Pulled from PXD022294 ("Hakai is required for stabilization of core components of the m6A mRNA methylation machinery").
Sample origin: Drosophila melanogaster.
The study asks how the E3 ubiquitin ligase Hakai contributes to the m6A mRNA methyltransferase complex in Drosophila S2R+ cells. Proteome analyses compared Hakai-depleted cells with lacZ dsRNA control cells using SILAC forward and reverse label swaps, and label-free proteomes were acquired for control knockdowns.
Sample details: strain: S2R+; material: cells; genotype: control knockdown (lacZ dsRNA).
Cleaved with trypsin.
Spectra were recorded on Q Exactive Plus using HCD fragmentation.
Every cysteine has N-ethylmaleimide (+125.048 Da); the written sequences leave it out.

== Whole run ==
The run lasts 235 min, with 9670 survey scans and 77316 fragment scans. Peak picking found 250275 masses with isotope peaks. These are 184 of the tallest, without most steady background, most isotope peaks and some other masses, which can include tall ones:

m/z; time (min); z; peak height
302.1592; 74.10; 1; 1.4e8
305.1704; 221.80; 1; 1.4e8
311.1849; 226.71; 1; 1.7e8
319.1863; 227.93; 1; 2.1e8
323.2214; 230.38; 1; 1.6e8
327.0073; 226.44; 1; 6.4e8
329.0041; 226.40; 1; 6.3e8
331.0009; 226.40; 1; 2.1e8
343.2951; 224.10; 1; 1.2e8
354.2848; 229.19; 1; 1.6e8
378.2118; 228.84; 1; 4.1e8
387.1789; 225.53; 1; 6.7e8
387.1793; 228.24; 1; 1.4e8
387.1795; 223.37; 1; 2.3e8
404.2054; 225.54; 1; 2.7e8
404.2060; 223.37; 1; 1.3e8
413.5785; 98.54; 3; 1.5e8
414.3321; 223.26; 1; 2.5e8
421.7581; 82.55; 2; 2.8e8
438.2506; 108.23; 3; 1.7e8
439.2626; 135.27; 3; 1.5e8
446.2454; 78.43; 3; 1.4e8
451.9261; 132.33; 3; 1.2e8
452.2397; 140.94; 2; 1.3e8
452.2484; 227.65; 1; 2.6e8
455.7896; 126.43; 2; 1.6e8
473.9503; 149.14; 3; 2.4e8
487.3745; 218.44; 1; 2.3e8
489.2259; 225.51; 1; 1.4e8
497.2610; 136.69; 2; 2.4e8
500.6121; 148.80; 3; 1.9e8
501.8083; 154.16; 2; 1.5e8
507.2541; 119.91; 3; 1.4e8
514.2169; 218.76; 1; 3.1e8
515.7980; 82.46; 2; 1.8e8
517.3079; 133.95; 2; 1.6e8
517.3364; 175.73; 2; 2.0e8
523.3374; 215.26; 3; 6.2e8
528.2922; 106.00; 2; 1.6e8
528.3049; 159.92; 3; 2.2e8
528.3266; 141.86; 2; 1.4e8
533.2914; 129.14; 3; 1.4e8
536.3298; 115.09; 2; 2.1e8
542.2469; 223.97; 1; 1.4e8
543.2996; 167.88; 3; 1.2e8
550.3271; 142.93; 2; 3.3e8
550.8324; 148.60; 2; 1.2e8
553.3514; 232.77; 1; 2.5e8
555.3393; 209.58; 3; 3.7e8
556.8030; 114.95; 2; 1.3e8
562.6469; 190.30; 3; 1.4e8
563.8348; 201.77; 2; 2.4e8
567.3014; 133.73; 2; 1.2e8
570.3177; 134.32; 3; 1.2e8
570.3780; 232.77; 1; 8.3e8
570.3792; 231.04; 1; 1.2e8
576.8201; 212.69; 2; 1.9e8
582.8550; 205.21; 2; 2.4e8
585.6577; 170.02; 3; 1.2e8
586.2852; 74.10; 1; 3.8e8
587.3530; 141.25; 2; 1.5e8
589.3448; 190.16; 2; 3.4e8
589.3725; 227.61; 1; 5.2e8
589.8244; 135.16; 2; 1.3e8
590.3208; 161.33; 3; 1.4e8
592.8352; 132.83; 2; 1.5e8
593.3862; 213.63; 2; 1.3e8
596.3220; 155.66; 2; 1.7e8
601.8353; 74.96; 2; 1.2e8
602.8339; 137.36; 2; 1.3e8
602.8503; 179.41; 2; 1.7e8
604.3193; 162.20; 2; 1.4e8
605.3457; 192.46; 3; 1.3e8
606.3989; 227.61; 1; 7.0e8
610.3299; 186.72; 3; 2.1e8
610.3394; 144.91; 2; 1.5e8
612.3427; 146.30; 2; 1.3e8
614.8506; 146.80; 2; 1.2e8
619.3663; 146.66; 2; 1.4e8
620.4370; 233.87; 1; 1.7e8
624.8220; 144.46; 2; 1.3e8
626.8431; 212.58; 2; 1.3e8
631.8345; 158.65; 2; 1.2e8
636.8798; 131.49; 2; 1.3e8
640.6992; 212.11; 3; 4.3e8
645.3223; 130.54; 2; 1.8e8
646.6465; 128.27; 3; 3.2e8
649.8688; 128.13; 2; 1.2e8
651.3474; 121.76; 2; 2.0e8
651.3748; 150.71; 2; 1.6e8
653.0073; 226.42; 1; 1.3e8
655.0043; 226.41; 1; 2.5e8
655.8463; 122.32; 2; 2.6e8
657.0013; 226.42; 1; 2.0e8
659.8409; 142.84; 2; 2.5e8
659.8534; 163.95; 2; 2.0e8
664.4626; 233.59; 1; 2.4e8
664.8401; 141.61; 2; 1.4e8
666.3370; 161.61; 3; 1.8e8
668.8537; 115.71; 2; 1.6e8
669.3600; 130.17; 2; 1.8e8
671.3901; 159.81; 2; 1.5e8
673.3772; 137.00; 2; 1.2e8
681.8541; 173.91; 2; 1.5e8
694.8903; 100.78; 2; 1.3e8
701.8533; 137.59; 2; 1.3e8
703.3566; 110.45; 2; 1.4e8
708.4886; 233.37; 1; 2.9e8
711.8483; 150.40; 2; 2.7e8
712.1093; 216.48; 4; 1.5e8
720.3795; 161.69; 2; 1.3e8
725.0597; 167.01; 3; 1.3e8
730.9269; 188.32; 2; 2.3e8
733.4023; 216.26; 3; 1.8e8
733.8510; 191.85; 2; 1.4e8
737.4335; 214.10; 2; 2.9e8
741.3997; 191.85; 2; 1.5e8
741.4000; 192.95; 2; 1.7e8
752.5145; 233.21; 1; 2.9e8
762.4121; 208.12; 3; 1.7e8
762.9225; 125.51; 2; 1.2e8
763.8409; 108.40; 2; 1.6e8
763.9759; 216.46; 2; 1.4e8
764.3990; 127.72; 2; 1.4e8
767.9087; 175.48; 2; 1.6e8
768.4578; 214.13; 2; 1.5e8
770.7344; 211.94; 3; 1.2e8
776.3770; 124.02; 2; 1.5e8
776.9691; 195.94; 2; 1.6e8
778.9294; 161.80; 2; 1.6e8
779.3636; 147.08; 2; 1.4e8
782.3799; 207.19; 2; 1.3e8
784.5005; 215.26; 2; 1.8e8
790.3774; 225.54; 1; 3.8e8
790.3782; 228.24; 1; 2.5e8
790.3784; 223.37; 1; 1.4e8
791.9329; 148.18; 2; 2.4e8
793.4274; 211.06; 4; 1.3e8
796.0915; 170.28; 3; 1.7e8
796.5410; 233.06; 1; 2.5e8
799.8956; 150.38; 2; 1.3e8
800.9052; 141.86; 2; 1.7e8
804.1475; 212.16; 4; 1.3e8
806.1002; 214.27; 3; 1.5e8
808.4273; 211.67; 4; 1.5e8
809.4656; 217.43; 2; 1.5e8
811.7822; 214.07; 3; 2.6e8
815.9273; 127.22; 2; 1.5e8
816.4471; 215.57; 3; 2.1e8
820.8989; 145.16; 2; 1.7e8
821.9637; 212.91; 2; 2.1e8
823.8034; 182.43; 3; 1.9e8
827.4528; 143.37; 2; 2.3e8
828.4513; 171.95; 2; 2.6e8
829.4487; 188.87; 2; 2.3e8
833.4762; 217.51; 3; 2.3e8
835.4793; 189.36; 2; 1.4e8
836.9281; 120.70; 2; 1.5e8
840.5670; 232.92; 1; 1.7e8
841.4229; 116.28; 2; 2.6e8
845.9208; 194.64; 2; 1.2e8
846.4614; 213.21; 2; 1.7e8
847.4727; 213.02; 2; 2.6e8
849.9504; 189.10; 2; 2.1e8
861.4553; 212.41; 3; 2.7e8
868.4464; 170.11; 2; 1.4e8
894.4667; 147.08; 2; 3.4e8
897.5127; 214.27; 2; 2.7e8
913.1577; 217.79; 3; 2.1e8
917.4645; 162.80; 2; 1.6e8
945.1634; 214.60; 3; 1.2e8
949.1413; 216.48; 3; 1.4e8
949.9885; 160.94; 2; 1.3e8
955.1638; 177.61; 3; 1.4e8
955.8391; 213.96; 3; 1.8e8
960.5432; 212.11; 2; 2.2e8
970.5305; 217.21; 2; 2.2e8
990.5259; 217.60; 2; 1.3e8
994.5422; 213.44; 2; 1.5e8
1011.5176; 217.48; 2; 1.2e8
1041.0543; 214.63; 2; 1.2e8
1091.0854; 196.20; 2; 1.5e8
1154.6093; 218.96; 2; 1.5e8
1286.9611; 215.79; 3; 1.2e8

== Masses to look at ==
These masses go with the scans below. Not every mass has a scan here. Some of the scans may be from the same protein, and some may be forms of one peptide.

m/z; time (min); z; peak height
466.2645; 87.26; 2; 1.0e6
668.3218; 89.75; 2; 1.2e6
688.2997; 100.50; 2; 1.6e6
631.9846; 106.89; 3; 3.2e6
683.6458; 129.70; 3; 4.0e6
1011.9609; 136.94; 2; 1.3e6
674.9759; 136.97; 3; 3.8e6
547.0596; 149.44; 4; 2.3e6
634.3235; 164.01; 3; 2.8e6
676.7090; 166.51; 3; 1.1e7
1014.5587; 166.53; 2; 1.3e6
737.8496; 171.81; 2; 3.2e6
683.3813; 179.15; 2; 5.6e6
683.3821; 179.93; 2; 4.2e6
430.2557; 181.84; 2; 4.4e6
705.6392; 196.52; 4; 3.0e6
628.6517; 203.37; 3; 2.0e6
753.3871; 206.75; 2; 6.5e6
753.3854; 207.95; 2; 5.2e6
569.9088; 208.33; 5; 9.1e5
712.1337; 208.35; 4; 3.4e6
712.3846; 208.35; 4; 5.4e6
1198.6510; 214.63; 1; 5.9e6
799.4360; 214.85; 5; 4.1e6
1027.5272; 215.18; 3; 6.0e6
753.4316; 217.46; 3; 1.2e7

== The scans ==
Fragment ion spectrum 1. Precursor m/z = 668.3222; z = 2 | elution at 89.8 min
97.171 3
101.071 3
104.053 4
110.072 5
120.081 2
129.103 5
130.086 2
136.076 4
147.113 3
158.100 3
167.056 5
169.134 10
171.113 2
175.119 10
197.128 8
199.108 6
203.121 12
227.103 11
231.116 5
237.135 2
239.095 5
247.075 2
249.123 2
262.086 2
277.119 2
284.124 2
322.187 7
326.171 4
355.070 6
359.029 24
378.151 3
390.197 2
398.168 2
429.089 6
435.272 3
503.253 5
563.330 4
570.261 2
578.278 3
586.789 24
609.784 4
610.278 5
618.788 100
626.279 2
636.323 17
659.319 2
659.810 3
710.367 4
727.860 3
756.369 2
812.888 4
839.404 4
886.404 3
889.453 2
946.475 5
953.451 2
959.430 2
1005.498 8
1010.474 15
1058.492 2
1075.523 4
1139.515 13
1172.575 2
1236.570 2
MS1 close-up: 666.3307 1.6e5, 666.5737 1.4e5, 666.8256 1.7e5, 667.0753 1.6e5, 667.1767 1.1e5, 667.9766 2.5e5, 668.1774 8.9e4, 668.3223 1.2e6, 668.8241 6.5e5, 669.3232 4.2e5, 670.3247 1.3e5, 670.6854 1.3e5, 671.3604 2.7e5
Sequence: VPEGNEM(+15.99)QIFR [very strong]
Source protein: Protein flightless-1 (fliI, Q24020)
Explained peaks: 101.071 is imm(Q), 104.053 is imm(M), 120.081 is imm(F), 169.134 is a2+, 175.119 is y1+, 197.128 is b2+, 199.108 is int. PE-CO, 227.103 is int. PE, 284.124 is int. PEG, 322.187 is y2+, 326.171 is b3+, 398.168 is int. PEGN, 435.272 is y3+, 563.330 is y4+, 570.261 is y9++, 586.789 is y10-CH4SO++, 609.784 is y10-H2O++, 610.278 is y10-NH3++, 618.788 is y10++, 626.279 is b6+, 636.323 is prec-CH4SO++, 659.319 is prec-H2O++, 659.810 is prec-NH3++, 710.367 is y5+, 839.404 is y6+, 889.453 is y7-CH4SO+, 946.475 is y8-CH4SO+, 953.451 is y7+, 1010.474 is y8+, 1075.523 is y9-CH4SO+, 1139.515 is y9+, 1172.575 is y10-CH4SO+, 1236.570 is y10+

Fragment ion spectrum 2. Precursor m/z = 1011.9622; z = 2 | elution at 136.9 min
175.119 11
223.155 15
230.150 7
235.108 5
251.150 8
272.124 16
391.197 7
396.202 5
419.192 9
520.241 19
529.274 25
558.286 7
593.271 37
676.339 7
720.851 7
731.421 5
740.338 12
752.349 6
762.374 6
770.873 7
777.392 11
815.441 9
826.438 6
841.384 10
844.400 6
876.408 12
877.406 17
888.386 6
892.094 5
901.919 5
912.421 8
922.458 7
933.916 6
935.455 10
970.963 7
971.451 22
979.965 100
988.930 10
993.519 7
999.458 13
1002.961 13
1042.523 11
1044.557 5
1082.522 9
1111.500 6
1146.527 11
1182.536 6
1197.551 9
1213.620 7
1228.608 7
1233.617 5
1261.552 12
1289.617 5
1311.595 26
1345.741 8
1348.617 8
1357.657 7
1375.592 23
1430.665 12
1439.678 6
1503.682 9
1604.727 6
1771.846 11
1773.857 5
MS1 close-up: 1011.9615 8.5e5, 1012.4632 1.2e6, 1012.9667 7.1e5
Sequence: GVDFTKNDFSATFPSSM(+15.99)R [very strong]
Source protein: Protein flightless-1 (fliI, Q24020)
Explained peaks: 175.119 is y1+, 272.124 is b3+, 391.197 is a4+, 419.192 is b4+, 520.241 is b5+, 529.274 is y5-CH4SO+, 593.271 is y5+, 676.339 is y6-CH4SO+, 740.338 is y6+, 752.349 is y13++, 762.374 is b7+, 777.392 is y7-CH4SO+, 841.384 is y7+, 876.408 is y15++, 877.406 is b8+, 901.919 is y16-CH4SO++, 912.421 is y8+, 933.916 is y16++, 935.455 is y9-CH4SO+, 979.965 is prec-CH4SO++, 999.458 is y9+, 1002.961 is prec-H2O++, 1082.522 is y10-CH4SO+, 1111.500 is b10+, 1146.527 is y10+, 1182.536 is b11+, 1197.551 is y11-CH4SO+, 1261.552 is y11+, 1311.595 is y12-CH4SO+, 1375.592 is y12+, 1430.665 is b13+, 1503.682 is y13+, 1604.727 is y14+

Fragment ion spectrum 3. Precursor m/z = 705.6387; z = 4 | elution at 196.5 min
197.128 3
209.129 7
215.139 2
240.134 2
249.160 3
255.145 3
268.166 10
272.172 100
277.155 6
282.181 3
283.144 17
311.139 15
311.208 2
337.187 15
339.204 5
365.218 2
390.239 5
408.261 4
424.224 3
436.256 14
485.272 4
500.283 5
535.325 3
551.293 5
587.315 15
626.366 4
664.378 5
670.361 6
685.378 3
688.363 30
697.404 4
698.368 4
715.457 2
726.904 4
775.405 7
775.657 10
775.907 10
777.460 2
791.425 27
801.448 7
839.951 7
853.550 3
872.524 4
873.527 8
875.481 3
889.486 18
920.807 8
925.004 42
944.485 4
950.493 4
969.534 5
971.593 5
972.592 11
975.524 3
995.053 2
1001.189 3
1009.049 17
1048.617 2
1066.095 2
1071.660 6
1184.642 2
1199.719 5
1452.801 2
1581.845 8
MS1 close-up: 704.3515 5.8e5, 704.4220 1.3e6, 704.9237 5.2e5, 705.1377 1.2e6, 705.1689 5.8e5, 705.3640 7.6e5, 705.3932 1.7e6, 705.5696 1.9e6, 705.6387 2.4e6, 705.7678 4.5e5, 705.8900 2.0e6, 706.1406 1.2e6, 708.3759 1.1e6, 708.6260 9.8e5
Sequence: LYLVHAYGATIHLEPVAPAITSLDPR isolated at M+2 [very strong]
Source protein: Protein flightless-1 (fliI, Q24020)
Explained peaks: 197.128 is int. PV, 215.139 is int. TI, 240.134 is int. APA, 249.160 is a2+, 255.145 is y2-NH3+, 268.166 is int. PVA, 272.172 is y2+, 277.155 is b2+, 282.181 is int. PAI, 339.204 is int. VAPA, 365.218 is int. PVAP, 390.239 is b3+, 436.256 is int. PVAPA, 485.272 is y9++, 500.283 is y4+, 587.315 is y5+, 626.366 is b5+, 670.361 is b12++, 688.363 is y6+, 697.404 is b6+, 726.904 is b13++, 791.425 is b14++, 801.448 is y7+, 839.951 is b15++, 889.486 is b16++, 925.004 is b17++, 969.534 is y9+, 1009.049 is b19++, 1184.642 is b11-H2O+, 1452.801 is b13+, 1581.845 is b14+

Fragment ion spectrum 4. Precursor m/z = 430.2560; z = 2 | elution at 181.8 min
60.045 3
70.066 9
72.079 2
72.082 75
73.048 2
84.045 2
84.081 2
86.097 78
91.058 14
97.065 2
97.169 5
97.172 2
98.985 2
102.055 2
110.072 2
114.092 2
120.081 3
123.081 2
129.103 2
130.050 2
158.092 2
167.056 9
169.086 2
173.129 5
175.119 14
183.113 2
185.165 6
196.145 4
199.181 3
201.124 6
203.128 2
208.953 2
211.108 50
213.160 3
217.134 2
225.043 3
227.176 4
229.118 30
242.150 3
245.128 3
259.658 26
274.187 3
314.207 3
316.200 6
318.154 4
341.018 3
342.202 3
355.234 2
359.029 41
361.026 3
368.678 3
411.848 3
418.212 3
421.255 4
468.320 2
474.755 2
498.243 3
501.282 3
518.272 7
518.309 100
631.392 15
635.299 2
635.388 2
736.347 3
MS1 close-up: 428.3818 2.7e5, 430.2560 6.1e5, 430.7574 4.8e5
Sequence: (+42.01)-SVLPFVR [very strong]
Source protein: Protein flightless-1 (fliI, Q24020)
Explained peaks: 60.045 is imm(S), 70.066 is imm(P), 72.082 is imm(V), 86.097 is imm(L/I), 102.055 is a1+, 120.081 is imm(F), 130.050 is b1+, 158.092 is y1-NH3+, 175.119 is y1+, 185.165 is int. VL-CO, 201.124 is a2+, 211.108 is b2-H2O+, 213.160 is int. VL, 217.134 is int. PF-CO, 229.118 is b2+, 245.128 is int. PF, 259.658 is y4++, 274.187 is y2+, 314.207 is a3+, 316.200 is y5++, 342.202 is b3+, 421.255 is y3+, 501.282 is y4-NH3+, 518.309 is y4+, 631.392 is y5+
Likely interfering peptide: ILLQLVSLVTHGHER (4+), giving 227.176 is b2+, 468.320 is b4+, 498.243 is y4+, 635.299 is y5+, 736.347 is y6+

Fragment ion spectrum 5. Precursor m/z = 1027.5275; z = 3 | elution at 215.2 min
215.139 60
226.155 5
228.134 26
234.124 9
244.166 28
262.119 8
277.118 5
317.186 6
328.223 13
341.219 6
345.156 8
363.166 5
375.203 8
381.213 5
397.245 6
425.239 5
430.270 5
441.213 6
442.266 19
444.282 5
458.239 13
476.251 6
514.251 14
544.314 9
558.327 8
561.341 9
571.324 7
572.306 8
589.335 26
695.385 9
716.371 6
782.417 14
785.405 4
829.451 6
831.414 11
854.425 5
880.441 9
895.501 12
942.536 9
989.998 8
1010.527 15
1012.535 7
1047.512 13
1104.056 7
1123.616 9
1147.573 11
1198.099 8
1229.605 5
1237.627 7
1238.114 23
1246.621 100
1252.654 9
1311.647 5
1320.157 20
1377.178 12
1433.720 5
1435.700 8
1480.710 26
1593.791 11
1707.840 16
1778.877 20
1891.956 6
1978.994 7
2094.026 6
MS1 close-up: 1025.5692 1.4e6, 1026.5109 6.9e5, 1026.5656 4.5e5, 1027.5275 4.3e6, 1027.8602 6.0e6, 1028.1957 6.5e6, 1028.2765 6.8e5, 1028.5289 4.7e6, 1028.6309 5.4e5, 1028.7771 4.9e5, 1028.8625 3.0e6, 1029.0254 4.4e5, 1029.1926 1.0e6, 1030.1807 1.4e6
Sequence: TLLNFPTSIDSLANLCELDLSHNSLPK [very strong]
Source protein: Protein flightless-1 (fliI, Q24020)
Explained peaks: 215.139 is b2+, 226.155 is y2-H2O+, 228.134 is int. LN, 234.124 is int. NF-CO, 244.166 is y2+, 262.119 is int. NF, 328.223 is b3+, 341.219 is int. LLN, 375.203 is int. LNF, 425.239 is b4-NH3+, 442.266 is b4+, 444.282 is y4+, 514.251 is int. PTSID, 558.327 is y5+, 561.341 is a5+, 571.324 is b5-H2O+, 572.306 is b5-NH3+, 589.335 is b5+, 695.385 is y6+, 782.417 is y7+, 854.425 is y14++, 895.501 is y8+, 989.998 is y17++, 1010.527 is y9+, 1047.512 is y18++, 1104.056 is y19++, 1123.616 is y10+, 1147.573 is y20++, 1198.099 is y21++, 1237.627 is y22-H2O++, 1238.114 is y22-NH3++, 1246.621 is y22++, 1252.654 is y11+, 1311.647 is y23-NH3++, 1320.157 is y23++, 1377.178 is y24++, 1433.720 is y25++, 1480.710 is y12+, 1593.791 is y13+, 1707.840 is y14+, 1778.877 is y15+, 1891.956 is y16+, 1978.994 is y17+, 2094.026 is y18+

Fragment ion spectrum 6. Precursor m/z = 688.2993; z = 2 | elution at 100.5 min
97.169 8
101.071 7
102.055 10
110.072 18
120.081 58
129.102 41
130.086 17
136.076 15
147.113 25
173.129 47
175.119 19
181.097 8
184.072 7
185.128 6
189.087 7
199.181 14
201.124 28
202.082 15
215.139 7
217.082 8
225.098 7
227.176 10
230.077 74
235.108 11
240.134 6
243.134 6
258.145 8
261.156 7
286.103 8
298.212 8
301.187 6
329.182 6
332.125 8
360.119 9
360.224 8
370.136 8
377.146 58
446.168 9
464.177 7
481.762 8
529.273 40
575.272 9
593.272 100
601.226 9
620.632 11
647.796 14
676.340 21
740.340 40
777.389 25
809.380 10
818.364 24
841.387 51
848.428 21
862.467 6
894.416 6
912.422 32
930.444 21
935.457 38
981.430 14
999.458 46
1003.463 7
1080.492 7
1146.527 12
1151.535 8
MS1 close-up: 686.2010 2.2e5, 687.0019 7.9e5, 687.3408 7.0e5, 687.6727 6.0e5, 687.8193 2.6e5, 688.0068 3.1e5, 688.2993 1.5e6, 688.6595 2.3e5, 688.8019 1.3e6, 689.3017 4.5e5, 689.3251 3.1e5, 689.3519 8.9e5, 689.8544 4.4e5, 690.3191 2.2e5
Relative to scan 2, the neutral mass is about 647.33 Da lighter. Recurring here: scan 2's y1+, y5+, y6+, y7+, y8+, y9+ and y10+. Shifted by that mass: scan 2's b8+ to 230.077 (b2+ here), b10+ to 464.177 (b4+ here).
Sequence: NDFSATFPSSM(+15.99)R [very strong]
Source protein: Protein flightless-1 (fliI, Q24020)
Explained peaks: 120.081 is imm(F), 175.119 is y1+, 202.082 is a2+, 230.077 is b2+, 235.108 is int. FS, 360.119 is b3-NH3+, 377.146 is b3+, 446.168 is b4-H2O+, 464.177 is b4+, 529.273 is y5-CH4SO+, 593.272 is y5+, 676.340 is y6-CH4SO+, 740.340 is y6+, 777.389 is y7-CH4SO+, 841.387 is y7+, 848.428 is y8-CH4SO+, 894.416 is y8-H2O+, 912.422 is y8+, 935.457 is y9-CH4SO+, 999.458 is y9+, 1146.527 is y10+

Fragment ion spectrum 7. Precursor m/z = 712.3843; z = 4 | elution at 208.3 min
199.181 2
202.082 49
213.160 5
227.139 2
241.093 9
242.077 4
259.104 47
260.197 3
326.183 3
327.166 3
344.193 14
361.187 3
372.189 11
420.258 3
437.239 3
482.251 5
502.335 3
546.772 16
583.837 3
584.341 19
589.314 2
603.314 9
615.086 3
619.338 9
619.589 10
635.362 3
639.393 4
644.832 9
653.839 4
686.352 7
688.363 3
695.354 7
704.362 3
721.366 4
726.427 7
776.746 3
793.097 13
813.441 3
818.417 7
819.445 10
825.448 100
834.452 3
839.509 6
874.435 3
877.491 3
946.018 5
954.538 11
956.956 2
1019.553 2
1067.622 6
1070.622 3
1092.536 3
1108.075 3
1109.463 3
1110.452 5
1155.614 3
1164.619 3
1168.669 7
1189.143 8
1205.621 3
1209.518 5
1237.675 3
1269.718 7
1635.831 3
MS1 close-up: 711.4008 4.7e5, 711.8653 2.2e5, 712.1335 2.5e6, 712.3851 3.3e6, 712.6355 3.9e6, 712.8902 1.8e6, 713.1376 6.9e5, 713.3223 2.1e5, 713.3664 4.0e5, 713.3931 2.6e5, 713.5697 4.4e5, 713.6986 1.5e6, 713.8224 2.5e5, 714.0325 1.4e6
Sequence: NSGIPPELFHLEELTTLDLSHNKLK isolated at M+1 [very strong]
Source protein: Protein flightless-1 (fliI, Q24020)
Explained peaks: 202.082 is b2+, 241.093 is b3-H2O+, 242.077 is b3-NH3+, 259.104 is b3+, 260.197 is y2+, 344.193 is a4+, 372.189 is b4+, 420.258 is y7++, 437.239 is int. IPPE, 502.335 is y4+, 546.772 is b10++, 603.314 is b11++, 635.362 is y11++, 639.393 is y5+, 721.366 is int. PPELFH, 726.427 is y6+, 793.097 is y20+++, 825.448 is y21+++, 839.509 is y7+, 877.491 is y15++, 946.018 is y16++, 954.538 is y8+, 1019.553 is y17++, 1067.622 is y9+, 1168.669 is y10+, 1189.143 is y20++, 1205.621 is b11+, 1237.675 is y21++, 1269.718 is y11+

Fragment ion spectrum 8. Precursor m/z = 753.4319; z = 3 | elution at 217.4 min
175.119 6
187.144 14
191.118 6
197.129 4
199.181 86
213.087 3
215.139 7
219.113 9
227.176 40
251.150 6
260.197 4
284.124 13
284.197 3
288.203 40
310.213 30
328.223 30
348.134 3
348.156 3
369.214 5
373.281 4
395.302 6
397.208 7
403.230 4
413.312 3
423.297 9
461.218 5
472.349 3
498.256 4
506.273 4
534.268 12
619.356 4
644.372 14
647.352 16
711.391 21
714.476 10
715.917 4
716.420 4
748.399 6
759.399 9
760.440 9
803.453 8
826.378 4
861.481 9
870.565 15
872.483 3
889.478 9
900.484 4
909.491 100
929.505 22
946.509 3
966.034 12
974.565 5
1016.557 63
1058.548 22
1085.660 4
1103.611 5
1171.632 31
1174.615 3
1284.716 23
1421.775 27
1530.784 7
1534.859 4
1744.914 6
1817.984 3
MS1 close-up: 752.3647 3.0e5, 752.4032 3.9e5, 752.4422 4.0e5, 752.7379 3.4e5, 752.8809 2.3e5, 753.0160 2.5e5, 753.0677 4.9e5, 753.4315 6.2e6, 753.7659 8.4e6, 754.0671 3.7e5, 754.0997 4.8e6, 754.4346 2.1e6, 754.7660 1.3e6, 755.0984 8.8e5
Sequence: LITLPDAIHLLEGLDQLDLR [very strong]
Source protein: Protein flightless-1 (fliI, Q24020)
Explained peaks: 175.119 is y1+, 187.144 is int. IT-CO, 197.129 is int. IT-H2O, 199.181 is a2+, 213.087 is int. PD, 215.139 is int. IT, 227.176 is b2+, 251.150 is int. IH, 284.124 is int. PDA, 288.203 is y2+, 310.213 is b3-H2O+, 328.223 is b3+, 397.208 is int. LPDA, 403.230 is y3+, 423.297 is b4-H2O+, 534.268 is int. PDAIH, 644.372 is y5+, 647.352 is int. PDAIHL, 711.391 is y12++, 759.399 is y6+, 803.453 is y14++, 872.483 is y7+, 900.484 is y16-H2O++, 909.491 is y16++, 929.505 is y8+, 966.034 is y17++, 974.565 is b9+, 1016.557 is y18++, 1058.548 is y9+, 1171.632 is y10+, 1284.716 is y11+, 1421.775 is y12+, 1534.859 is y13+, 1817.984 is y16+

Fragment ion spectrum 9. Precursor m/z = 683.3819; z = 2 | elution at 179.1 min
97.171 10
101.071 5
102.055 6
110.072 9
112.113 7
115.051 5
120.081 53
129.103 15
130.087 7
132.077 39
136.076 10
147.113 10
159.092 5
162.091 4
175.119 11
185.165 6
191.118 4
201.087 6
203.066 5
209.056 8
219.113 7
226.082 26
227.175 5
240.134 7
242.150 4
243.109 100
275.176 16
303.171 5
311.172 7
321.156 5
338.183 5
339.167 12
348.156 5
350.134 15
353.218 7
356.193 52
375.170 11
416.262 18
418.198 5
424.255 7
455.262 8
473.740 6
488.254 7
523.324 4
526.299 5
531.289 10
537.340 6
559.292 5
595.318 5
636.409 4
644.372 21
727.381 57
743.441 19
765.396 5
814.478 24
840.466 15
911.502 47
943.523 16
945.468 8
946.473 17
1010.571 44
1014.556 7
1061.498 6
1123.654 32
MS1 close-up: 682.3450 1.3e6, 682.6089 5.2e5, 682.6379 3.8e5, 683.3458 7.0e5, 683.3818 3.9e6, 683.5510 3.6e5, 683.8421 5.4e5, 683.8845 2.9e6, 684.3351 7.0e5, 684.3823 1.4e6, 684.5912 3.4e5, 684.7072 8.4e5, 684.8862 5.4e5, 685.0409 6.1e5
Sequence: NQLVALPAALCK [very strong]
Source protein: Protein flightless-1 (fliI, Q24020)
Explained peaks: 101.071 is imm(Q), 129.103 is y1-H2O+, 130.087 is y1-NH3+, 147.113 is y1+, 226.082 is b2-NH3+, 240.134 is int. PAA, 242.150 is int. QL, 243.109 is b2+, 338.183 is b3-H2O+, 339.167 is b3-NH3+, 353.218 is int. ALPA, 356.193 is b3+, 375.170 is y2+, 455.262 is b4+, 488.254 is y3+, 526.299 is b5+, 559.292 is y4+, 727.381 is y6+, 840.466 is y7+, 911.502 is y8+, 1010.571 is y9+, 1123.654 is y10+

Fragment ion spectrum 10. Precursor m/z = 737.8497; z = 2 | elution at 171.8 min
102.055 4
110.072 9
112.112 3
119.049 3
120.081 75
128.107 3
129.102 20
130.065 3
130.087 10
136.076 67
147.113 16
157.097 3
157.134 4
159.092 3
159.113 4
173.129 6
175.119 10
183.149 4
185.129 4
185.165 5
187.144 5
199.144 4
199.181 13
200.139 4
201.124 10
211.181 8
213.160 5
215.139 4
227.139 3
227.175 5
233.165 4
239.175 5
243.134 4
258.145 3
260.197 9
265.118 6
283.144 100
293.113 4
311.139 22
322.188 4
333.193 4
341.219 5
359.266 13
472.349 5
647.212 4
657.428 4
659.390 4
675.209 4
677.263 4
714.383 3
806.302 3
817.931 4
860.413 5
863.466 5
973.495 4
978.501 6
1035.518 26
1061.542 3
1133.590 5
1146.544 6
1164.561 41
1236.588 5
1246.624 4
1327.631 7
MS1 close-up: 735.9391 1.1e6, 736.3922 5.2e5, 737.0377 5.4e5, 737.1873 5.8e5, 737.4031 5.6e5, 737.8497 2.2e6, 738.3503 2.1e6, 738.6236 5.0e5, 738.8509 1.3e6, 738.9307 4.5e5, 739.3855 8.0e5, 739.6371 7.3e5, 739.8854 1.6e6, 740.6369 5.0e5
Sequence: FYEGDCYIVLK [very strong]
Source protein: Protein flightless-1 (fliI, Q24020)
Explained peaks: 102.055 is imm(E), 120.081 is imm(F), 129.102 is y1-H2O+, 130.087 is y1-NH3+, 136.076 is imm(Y), 147.113 is y1+, 185.165 is int. IV-CO, 213.160 is int. IV, 260.197 is y2+, 265.118 is int. YE-CO, 283.144 is a2+, 293.113 is int. YE, 311.139 is b2+, 359.266 is y3+, 472.349 is y4+, 863.466 is y6+, 978.501 is y7+, 1035.518 is y8+, 1146.544 is y9-H2O+, 1164.561 is y9+, 1327.631 is y10+

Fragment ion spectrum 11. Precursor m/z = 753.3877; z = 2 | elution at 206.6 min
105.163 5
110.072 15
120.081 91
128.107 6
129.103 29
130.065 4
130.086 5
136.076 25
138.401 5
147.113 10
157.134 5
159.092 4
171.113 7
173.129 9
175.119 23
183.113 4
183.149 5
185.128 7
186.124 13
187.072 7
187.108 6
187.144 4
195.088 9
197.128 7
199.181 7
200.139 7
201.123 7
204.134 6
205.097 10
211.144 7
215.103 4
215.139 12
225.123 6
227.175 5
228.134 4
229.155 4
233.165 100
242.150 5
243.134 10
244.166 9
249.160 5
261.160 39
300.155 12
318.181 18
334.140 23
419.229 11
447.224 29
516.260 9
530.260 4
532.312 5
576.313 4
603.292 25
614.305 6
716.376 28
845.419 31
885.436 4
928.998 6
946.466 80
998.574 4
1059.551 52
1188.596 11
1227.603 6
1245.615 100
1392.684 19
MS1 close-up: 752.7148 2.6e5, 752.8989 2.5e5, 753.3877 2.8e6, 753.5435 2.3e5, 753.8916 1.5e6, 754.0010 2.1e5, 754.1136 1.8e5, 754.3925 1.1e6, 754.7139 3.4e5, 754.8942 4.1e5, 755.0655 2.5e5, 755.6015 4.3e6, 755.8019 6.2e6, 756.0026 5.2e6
Sequence: IFGELTELSCLR [very strong]
Source protein: Protein flightless-1 (fliI, Q24020)
Explained peaks: 120.081 is imm(F), 173.129 is int. LS-CO, 175.119 is y1+, 183.113 is int. LS-H2O, 187.072 is int. GE, 187.144 is int. LT-CO, 197.128 is int. LT-H2O, 201.123 is int. LS, 205.097 is int. FG, 215.139 is int. LT, 225.123 is int. EL-H2O, 233.165 is a2+, 243.134 is int. EL, 261.160 is b2+, 300.155 is int. GEL, 318.181 is b3+, 334.140 is int. FGE, 419.229 is a4+, 447.224 is b4+, 516.260 is y3+, 603.292 is y4+, 614.305 is y10-H2O++, 716.376 is y5+, 845.419 is y6+, 946.466 is y7+, 1059.551 is y8+, 1188.596 is y9+, 1227.603 is y10-H2O+, 1245.615 is y10+, 1392.684 is y11+

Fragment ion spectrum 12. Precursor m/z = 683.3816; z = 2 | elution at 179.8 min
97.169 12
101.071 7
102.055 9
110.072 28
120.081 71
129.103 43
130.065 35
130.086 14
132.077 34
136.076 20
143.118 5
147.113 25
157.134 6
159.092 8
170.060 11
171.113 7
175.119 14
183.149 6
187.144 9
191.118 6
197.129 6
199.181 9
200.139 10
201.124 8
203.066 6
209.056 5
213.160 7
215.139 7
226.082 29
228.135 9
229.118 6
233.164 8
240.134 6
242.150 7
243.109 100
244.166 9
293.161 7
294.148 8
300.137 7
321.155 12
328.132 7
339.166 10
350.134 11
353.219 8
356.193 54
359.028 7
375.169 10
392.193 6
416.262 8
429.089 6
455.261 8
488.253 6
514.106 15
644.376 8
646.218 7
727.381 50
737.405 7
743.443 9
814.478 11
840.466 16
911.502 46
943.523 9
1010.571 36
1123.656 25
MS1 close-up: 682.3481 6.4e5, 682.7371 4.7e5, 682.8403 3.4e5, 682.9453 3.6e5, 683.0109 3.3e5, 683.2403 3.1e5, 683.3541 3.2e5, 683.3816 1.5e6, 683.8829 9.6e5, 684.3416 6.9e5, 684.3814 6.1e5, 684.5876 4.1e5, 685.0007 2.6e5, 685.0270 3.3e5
The same precursor as scan 9. The peaks in common include scan 9's y1+, y2+, y3+, y6+, y7+, y8+, y9+ and y10+.
Sequence: NQLVALPAALCK [very strong]
Source protein: Protein flightless-1 (fliI, Q24020)
Explained peaks: 101.071 is imm(Q), 129.103 is y1-H2O+, 130.086 is y1-NH3+, 143.118 is int. VA-CO, 147.113 is y1+, 171.113 is int. VA, 213.160 is int. LV, 226.082 is b2-NH3+, 240.134 is int. PAA, 242.150 is int. QL, 243.109 is b2+, 339.166 is b3-NH3+, 353.219 is int. ALPA, 356.193 is b3+, 375.169 is y2+, 455.261 is b4+, 488.253 is y3+, 727.381 is y6+, 840.466 is y7+, 911.502 is y8+, 1010.571 is y9+, 1123.656 is y10+

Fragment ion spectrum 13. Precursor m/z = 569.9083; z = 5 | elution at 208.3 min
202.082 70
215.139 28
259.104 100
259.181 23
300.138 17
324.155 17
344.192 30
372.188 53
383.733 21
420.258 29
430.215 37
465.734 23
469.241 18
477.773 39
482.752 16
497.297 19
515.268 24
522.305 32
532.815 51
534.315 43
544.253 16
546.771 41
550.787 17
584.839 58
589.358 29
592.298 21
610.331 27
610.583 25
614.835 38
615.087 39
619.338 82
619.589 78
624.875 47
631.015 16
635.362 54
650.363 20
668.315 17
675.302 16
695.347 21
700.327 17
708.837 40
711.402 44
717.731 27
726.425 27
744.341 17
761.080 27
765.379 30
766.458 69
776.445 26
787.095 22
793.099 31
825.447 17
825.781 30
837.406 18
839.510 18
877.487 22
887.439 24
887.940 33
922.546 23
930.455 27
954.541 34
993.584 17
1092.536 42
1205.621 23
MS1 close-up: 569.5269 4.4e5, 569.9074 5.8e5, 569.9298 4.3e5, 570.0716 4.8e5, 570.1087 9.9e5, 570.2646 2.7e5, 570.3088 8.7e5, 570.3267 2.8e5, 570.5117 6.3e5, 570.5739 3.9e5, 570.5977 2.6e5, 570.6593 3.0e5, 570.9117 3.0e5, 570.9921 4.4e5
Sequence: NSGIPPELFHLEELTTLDLSHNKLK [very strong]
Source protein: Protein flightless-1 (fliI, Q24020)
Explained peaks: 202.082 is b2+, 259.104 is b3+, 324.155 is int. PPE, 344.192 is a4+, 372.188 is b4+, 420.258 is y7++, 469.241 is b5+, 477.773 is y8++, 534.315 is y9++, 546.771 is b10++, 584.839 is y10++, 631.015 is y16+++, 635.362 is y11++, 717.731 is y18+++, 726.425 is y6+, 793.099 is y20+++, 825.447 is y21+++, 825.781 is y21+++ isotope, 839.510 is y7+, 877.487 is y15++, 954.541 is y8+, 1092.536 is b10+, 1205.621 is b11+

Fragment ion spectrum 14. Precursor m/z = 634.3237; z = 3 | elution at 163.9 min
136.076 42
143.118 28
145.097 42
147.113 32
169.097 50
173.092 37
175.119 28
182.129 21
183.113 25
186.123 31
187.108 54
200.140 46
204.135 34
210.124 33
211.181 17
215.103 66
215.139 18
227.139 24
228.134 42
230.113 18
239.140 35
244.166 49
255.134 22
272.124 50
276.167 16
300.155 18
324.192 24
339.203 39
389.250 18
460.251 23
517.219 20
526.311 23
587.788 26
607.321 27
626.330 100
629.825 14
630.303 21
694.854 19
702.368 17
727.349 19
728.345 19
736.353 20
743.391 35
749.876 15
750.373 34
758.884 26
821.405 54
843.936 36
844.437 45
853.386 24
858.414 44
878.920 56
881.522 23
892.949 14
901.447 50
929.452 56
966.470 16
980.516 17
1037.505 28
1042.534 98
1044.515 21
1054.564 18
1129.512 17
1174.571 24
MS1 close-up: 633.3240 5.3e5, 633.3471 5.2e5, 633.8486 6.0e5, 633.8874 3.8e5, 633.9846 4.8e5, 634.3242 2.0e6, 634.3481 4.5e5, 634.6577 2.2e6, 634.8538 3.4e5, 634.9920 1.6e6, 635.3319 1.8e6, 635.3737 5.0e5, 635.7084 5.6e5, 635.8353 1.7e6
Sequence: TATGFYTIEEM(+15.99)IHITR isolated at M+2 [moderate]
Source protein: Protein flightless-1 (fliI, Q24020), if the peptide is right
Explained peaks: 136.076 is imm(Y), 145.097 is a2+, 173.092 is b2+, 175.119 is y1+, 186.123 is y3-H2O++, 276.167 is y2+, 389.250 is y3+, 526.311 is y4+, 629.825 is y10++, 980.516 is y8-CH4SO+, 1044.515 is y8+

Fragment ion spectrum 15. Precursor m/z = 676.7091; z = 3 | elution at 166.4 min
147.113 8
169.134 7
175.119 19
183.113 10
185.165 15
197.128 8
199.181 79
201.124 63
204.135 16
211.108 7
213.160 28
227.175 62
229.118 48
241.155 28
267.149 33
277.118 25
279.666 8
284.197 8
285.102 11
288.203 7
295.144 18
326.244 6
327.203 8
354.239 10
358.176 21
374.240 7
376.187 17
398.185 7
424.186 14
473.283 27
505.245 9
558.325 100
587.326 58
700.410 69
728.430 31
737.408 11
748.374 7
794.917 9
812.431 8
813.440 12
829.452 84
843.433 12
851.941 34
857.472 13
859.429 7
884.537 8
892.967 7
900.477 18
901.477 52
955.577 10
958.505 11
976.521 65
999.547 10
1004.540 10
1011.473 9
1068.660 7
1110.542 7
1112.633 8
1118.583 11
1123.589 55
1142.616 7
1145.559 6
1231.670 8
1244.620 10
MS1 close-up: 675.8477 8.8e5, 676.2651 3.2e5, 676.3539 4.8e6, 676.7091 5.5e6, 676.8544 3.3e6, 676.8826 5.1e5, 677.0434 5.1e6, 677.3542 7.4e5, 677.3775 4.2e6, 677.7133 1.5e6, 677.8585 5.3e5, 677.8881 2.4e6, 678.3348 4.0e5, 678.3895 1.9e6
Sequence: LLVNDNKLNFEGIPSGIGK [very strong]
Source protein: Protein flightless-1 (fliI, Q24020)
Explained peaks: 147.113 is y1+, 199.181 is a2+, 204.135 is y2+, 227.175 is b2+, 279.666 is y6++, 326.244 is b3+, 327.203 is y7-H2O++, 374.240 is y4+, 558.325 is y6+, 728.430 is y8+, 737.408 is y14++, 794.917 is y15++, 843.433 is y16-NH3++, 851.941 is y16++, 857.472 is y9+, 892.967 is y17-NH3++, 901.477 is y17++, 1004.540 is y10+, 1118.583 is y11+, 1231.670 is y12+
Likely interfering peptide: EVFFELNGQLR (2+), giving 175.119 is y1+, 229.118 is b2+, 288.203 is y2+, 376.187 is b3+, 473.283 is y4+, 587.326 is y5+, 700.410 is y6+, 829.452 is y7+, 976.521 is y8+, 1123.589 is y9+

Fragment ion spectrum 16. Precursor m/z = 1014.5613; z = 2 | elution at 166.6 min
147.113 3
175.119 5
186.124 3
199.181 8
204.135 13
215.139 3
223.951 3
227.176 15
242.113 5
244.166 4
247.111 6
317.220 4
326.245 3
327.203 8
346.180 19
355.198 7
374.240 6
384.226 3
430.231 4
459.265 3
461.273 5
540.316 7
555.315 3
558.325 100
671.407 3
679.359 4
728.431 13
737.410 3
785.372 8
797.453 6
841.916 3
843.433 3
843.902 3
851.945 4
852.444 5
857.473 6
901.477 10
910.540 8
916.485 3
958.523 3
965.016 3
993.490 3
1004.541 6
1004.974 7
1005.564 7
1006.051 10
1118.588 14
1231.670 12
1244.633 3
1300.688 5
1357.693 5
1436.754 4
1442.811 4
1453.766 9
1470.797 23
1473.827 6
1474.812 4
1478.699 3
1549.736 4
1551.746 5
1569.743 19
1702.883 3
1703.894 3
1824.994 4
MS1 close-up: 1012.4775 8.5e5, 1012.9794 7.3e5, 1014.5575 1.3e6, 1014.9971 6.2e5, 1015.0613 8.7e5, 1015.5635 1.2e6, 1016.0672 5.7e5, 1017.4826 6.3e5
The same neutral mass as scan 15, at another charge and at about the same time. The peaks in common include scan 15's y8+, y9+, y10+, y11+, y12+, y14++, y16++ and y17++.
Sequence: LLVNDNKLNFEGIPSGIGK [very strong]
Source protein: Protein flightless-1 (fliI, Q24020)
Explained peaks: 147.113 is y1+, 186.124 is y2-H2O+, 199.181 is a2+, 204.135 is y2+, 227.176 is b2+, 242.113 is int. PSG, 317.220 is y3+, 326.245 is b3+, 327.203 is int. LVN, 355.198 is int. GIPS, 374.240 is y4+, 461.273 is y5+, 540.316 is y6-H2O+, 555.315 is b5+, 558.325 is y6+, 671.407 is y7+, 679.359 is b12++, 728.431 is y8+, 737.410 is y14++, 797.453 is b7+, 843.433 is y16-NH3++, 851.945 is y16++, 852.444 is y16++ isotope, 857.473 is y9+, 901.477 is y17++, 910.540 is b8+, 1004.541 is y10+, 1005.564 is prec-H2O++, 1006.051 is prec-NH3++, 1118.588 is y11+, 1231.670 is y12+, 1300.688 is b11+, 1442.811 is a13+, 1453.766 is b13-NH3+, 1470.797 is b13+, 1702.883 is y16+, 1703.894 is y16+ isotope, 1824.994 is b17+

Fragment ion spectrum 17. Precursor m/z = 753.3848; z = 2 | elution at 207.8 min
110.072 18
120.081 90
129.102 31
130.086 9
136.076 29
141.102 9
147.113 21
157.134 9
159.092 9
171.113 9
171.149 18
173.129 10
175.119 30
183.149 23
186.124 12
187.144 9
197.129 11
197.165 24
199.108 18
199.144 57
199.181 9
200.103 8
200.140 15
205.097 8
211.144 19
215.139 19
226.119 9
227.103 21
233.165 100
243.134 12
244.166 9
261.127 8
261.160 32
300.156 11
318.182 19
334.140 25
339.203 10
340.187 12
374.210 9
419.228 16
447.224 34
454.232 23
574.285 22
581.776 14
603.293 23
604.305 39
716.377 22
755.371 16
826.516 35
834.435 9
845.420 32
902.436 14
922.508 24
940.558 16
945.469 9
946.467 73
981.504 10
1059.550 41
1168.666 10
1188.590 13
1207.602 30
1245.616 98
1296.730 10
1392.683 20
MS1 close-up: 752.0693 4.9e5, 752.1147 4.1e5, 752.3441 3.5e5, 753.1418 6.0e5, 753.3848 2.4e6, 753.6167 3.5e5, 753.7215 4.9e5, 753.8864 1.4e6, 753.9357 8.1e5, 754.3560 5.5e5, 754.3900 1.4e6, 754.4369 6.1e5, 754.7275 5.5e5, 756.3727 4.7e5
Same precursor as scan 11. Recurring here: scan 11's y4+, y5+, y6+, y7+, y8+, y9+, y10+ and y11+.
Sequence: IFGELTELSCLR [very strong]
Source protein: Protein flightless-1 (fliI, Q24020)
Explained peaks: 120.081 is imm(F), 175.119 is y1+, 187.144 is int. LT-CO, 197.129 is int. LT-H2O, 205.097 is int. FG, 215.139 is int. LT, 233.165 is a2+, 243.134 is int. EL, 261.160 is b2+, 300.156 is int. GEL, 318.182 is b3+, 334.140 is int. FGE, 419.228 is a4+, 447.224 is b4+, 603.293 is y4+, 716.377 is y5+, 845.420 is y6+, 946.467 is y7+, 1059.550 is y8+, 1188.590 is y9+, 1245.616 is y10+, 1392.683 is y11+

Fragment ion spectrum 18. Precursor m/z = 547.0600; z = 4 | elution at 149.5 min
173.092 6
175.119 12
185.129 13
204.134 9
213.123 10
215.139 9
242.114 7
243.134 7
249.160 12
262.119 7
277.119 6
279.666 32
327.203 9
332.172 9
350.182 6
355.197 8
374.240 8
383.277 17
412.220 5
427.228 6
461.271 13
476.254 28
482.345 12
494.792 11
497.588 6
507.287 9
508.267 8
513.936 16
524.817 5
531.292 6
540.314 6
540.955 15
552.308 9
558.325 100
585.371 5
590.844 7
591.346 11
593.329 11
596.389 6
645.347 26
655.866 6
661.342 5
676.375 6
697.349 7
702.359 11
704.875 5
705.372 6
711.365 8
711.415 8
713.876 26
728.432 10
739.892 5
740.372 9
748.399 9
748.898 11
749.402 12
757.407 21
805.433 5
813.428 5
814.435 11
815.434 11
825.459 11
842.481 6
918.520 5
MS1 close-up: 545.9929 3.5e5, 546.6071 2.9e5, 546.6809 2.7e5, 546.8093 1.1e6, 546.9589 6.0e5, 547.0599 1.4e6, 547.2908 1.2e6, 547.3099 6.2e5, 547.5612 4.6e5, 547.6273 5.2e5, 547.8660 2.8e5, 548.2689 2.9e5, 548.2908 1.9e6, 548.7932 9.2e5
Sequence: RLLVNDNKLNFEGIPSGIGK isolated at M+1 [very strong]
Source protein: Protein flightless-1 (fliI, Q24020)
Explained peaks: 204.134 is y2+, 242.114 is int. PSG, 262.119 is int. NF, 277.119 is int. FE, 279.666 is y6++, 327.203 is y7-H2O++, 355.197 is int. GIPS, 374.240 is y4+, 383.277 is b3+, 412.220 is int. PSGIG, 461.271 is y5+, 482.345 is b4+, 524.817 is b9-H2O++, 540.314 is y6-H2O+, 558.325 is y6+, 590.844 is b10++, 591.346 is b10++ isotope, 596.389 is b5+, 655.866 is b11-NH3++, 711.415 is b6+, 728.432 is y8+, 748.399 is b13-H2O++, 748.898 is b13-NH3++, 749.402 is b13-NH3++ isotope, 757.407 is b13++, 805.433 is b14-NH3++, 825.459 is b7+

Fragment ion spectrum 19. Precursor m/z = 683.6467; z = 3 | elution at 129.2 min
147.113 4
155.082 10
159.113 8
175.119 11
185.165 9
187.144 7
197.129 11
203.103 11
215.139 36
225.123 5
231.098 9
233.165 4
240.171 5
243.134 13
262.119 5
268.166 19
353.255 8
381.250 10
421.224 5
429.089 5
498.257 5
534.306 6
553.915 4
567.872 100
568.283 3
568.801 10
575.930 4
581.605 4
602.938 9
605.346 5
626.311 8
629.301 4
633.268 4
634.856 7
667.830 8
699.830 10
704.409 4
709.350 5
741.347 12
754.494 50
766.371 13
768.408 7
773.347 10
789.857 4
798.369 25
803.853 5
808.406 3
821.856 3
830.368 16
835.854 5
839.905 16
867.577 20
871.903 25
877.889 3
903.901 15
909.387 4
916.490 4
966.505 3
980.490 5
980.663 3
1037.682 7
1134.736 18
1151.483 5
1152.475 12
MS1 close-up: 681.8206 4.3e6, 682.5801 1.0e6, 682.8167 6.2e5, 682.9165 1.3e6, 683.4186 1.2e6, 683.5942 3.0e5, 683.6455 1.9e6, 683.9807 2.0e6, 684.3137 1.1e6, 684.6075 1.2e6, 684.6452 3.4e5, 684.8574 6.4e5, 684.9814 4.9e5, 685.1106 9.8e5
Sequence: ELFNM(+31.99)MDRPDYALVM(+15.99)R [weak] / ELFNMM(+31.99)DRPDYALVM(+15.99)R [weak]
Localization is not certain.
Source protein: Protein flightless-1 (fliI, Q24020)
Explained peaks (best match): 175.119 is y1+, 215.139 is a2+, 225.123 is b2-H2O+, 243.134 is b2+, 421.224 is y3+, 534.306 is y4+, 553.915 is y13+++, 568.801 is y9++, 602.938 is y14+++, 605.346 is y5+, 626.311 is y10++, 704.409 is y6-CH4SO+, 741.347 is y12-CH4SO++, 768.408 is y6+, 773.347 is y12++, 798.369 is y13-CH4SO++, 821.856 is y13-NH3++, 830.368 is y13++, 871.903 is y14-CH4SO++, 903.901 is y14++, 916.490 is y8-CH4SO+, 980.490 is y8+

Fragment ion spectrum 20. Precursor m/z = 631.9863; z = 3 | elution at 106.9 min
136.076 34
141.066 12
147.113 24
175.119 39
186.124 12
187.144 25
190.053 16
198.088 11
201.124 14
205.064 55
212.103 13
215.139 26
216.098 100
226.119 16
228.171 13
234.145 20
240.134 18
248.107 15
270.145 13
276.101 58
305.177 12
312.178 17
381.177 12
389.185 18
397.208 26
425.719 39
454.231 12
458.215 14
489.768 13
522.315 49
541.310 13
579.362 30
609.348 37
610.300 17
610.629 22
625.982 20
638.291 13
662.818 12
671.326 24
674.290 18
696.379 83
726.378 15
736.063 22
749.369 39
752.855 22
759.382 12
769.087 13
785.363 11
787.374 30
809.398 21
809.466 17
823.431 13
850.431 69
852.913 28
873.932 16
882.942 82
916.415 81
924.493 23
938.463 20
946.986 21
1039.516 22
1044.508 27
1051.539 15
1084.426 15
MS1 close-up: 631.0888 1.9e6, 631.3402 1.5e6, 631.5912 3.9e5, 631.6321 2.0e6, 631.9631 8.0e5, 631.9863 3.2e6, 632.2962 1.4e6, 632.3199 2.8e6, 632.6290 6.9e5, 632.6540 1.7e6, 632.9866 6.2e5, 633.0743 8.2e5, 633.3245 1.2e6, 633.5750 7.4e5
Sequence: RWDESLEKPQLDYSK [strong]
Source protein: Protein flightless-1 (fliI, Q24020)
Explained peaks: 136.076 is imm(Y), 147.113 is y1+, 234.145 is y2+, 248.107 is y4-NH3++, 397.208 is y3+, 425.719 is y7++, 454.231 is int. PQLD, 458.215 is b3+, 489.768 is y8++, 625.982 is prec-H2O+++, 674.290 is b5+, 749.369 is b12++, 759.382 is a6+, 787.374 is b6+, 850.431 is y7+, 916.415 is b7+, 1044.508 is b8+
Likely interfering peptide: TNVTLVKPTDNSAKLDEDYRLK (4+), giving 216.098 is b2+, 579.362 is y4+, 823.431 is y6+, 938.463 is y7+, 1051.539 is y8+

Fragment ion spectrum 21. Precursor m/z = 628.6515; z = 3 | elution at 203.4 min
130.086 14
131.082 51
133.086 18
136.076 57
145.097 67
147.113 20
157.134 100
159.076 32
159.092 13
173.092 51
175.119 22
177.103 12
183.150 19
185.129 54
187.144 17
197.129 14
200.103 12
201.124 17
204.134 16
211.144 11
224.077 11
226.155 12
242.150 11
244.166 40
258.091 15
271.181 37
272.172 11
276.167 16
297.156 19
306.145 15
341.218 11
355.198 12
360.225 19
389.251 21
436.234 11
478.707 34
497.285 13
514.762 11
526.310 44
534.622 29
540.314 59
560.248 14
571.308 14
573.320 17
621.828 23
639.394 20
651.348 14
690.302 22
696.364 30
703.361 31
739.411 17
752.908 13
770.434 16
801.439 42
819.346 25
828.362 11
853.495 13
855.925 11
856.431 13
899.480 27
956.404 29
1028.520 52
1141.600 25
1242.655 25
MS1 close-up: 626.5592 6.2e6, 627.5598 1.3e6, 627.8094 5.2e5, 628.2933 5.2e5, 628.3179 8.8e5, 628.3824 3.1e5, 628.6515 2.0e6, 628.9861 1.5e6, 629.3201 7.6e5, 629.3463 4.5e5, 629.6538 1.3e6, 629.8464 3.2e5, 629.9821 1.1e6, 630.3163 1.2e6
Sequence: TATGFYTIEEMIHITR isolated at M+1 [very strong]
Source protein: Protein flightless-1 (fliI, Q24020)
Explained peaks: 136.076 is imm(Y), 145.097 is a2+, 173.092 is b2+, 175.119 is y1+, 276.167 is y2+, 306.145 is int. TGF, 389.251 is y3+, 514.762 is y8++, 526.310 is y4+, 571.308 is y9++, 621.828 is y10++, 639.394 is y5+, 703.361 is y11++, 770.434 is y6+, 855.925 is y14++, 856.431 is y14++ isotope, 899.480 is y7+, 1028.520 is y8+, 1141.600 is y9+, 1242.655 is y10+

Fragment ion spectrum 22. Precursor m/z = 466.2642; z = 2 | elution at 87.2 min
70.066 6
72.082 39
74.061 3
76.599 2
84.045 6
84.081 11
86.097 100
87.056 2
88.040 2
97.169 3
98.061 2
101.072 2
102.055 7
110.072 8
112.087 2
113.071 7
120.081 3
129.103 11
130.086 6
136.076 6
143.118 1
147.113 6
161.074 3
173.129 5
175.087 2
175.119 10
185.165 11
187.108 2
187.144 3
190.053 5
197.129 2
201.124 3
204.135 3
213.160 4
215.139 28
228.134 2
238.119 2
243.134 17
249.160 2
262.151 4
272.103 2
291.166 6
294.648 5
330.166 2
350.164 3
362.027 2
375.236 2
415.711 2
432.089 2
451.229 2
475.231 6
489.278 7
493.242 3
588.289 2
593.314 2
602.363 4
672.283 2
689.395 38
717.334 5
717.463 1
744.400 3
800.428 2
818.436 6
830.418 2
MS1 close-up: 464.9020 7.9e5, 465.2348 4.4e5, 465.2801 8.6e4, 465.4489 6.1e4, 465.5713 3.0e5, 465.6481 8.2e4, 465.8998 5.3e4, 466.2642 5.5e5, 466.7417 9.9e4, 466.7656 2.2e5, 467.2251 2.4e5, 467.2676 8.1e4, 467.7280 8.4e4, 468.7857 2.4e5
Sequence: LESLNLSR [very strong]
Source protein: Protein flightless-1 (fliI, Q24020)
Explained peaks: 84.045 is imm(E-H2O), 86.097 is imm(L/I), 87.056 is imm(N), 102.055 is imm(E), 112.087 is imm(R-NH3), 173.129 is int. SL-CO, 175.119 is y1+, 201.124 is int. SL, 215.139 is a2+, 228.134 is int. LN, 243.134 is b2+, 262.151 is y2+, 330.166 is b3+, 375.236 is y3+, 489.278 is y4+, 602.363 is y5+, 689.395 is y6+, 800.428 is y7-H2O+, 818.436 is y7+

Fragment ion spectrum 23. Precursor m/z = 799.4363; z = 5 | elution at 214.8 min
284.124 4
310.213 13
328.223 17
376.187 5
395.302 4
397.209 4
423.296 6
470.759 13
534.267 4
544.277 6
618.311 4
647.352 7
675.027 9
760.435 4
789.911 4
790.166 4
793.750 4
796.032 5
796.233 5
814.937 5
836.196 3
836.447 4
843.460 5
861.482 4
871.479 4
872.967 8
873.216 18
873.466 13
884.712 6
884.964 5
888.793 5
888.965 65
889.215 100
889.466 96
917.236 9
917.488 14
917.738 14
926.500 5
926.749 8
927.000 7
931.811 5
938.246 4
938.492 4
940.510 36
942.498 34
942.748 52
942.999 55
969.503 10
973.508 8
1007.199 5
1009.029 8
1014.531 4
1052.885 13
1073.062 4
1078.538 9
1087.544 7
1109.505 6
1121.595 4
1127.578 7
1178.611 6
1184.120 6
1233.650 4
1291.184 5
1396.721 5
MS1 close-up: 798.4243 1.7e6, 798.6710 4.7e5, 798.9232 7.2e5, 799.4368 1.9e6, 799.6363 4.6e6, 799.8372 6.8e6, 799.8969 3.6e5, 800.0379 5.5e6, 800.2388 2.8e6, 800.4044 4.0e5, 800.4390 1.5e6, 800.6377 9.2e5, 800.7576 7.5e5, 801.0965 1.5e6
Sequence: LITLPDAIHLLEGLDQLDLRNNPELVM(+15.99)PPKPSEASK [strong]
Source protein: Protein flightless-1 (fliI, Q24020)
Explained peaks: 310.213 is b3-H2O+, 328.223 is b3+, 423.296 is b4-H2O+, 470.759 is y9++, 544.277 is y10++, 618.311 is y6+, 675.027 is y18+++, 793.750 is y21+++, 796.032 is prec-NH3^5, 796.233 is prec-NH3^5 isotope, 843.460 is y8+, 888.793 is y24+++, 931.811 is y25+++, 940.510 is y9+, 969.503 is y26+++, 1007.199 is y27+++, 1052.885 is y28+++, 1087.544 is y10+

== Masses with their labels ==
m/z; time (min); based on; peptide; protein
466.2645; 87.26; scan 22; LESLNLSR; fliI
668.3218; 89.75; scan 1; VPEGNEM(+15.99)QIFR; fliI
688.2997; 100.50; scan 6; NDFSATFPSSM(+15.99)R; fliI
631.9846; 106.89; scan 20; RWDESLEKPQLDYSK; fliI
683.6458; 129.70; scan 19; ELFNM(+31.99)MDRPDYALVM(+15.99)R (site uncertain); fliI
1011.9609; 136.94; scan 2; GVDFTKNDFSATFPSSM(+15.99)R; fliI
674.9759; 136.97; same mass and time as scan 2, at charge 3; GVDFTKNDFSATFPSSM(+15.99)R; fliI
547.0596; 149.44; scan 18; RLLVNDNKLNFEGIPSGIGK isolated at M+1; fliI
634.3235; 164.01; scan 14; TATGFYTIEEM(+15.99)IHITR isolated at M+2 (uncertain); fliI, if the peptide is right
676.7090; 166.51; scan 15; LLVNDNKLNFEGIPSGIGK; fliI
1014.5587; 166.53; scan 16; LLVNDNKLNFEGIPSGIGK; fliI
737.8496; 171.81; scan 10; FYEGDCYIVLK; fliI
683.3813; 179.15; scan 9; NQLVALPAALCK; fliI
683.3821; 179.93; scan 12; NQLVALPAALCK; fliI
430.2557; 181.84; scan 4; (+42.01)-SVLPFVR; fliI
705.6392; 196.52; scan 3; LYLVHAYGATIHLEPVAPAITSLDPR isolated at M+2; fliI
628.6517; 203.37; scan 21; TATGFYTIEEMIHITR isolated at M+1; fliI
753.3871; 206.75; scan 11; IFGELTELSCLR; fliI
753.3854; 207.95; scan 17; IFGELTELSCLR; fliI
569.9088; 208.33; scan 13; NSGIPPELFHLEELTTLDLSHNKLK; fliI
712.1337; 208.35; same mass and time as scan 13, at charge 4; NSGIPPELFHLEELTTLDLSHNKLK; fliI
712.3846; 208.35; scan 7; NSGIPPELFHLEELTTLDLSHNKLK isolated at M+1; fliI
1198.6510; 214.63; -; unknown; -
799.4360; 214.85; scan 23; LITLPDAIHLLEGLDQLDLRNNPELVM(+15.99)PPKPSEASK; fliI
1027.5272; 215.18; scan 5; TLLNFPTSIDSLANLCELDLSHNSLPK; fliI
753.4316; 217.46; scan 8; LITLPDAIHLLEGLDQLDLR; fliI

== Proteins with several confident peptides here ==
- Scans 1, 2, 3, 4, 5, 6, 7, 8, 9, 10, 11, 12, 13, 15, 16, 17, 18, 19, 20, 21, 22 and 23: 18 peptides of Protein flightless-1 (fliI, Q24020). These scans cover residues 2-26, 67-78, 89-113, 207-233, 267-286, 292-311, 348-383, 473-487, 520-530, 604-645 and 797-823 of its 1256 residues. Scan 14 may belong here too.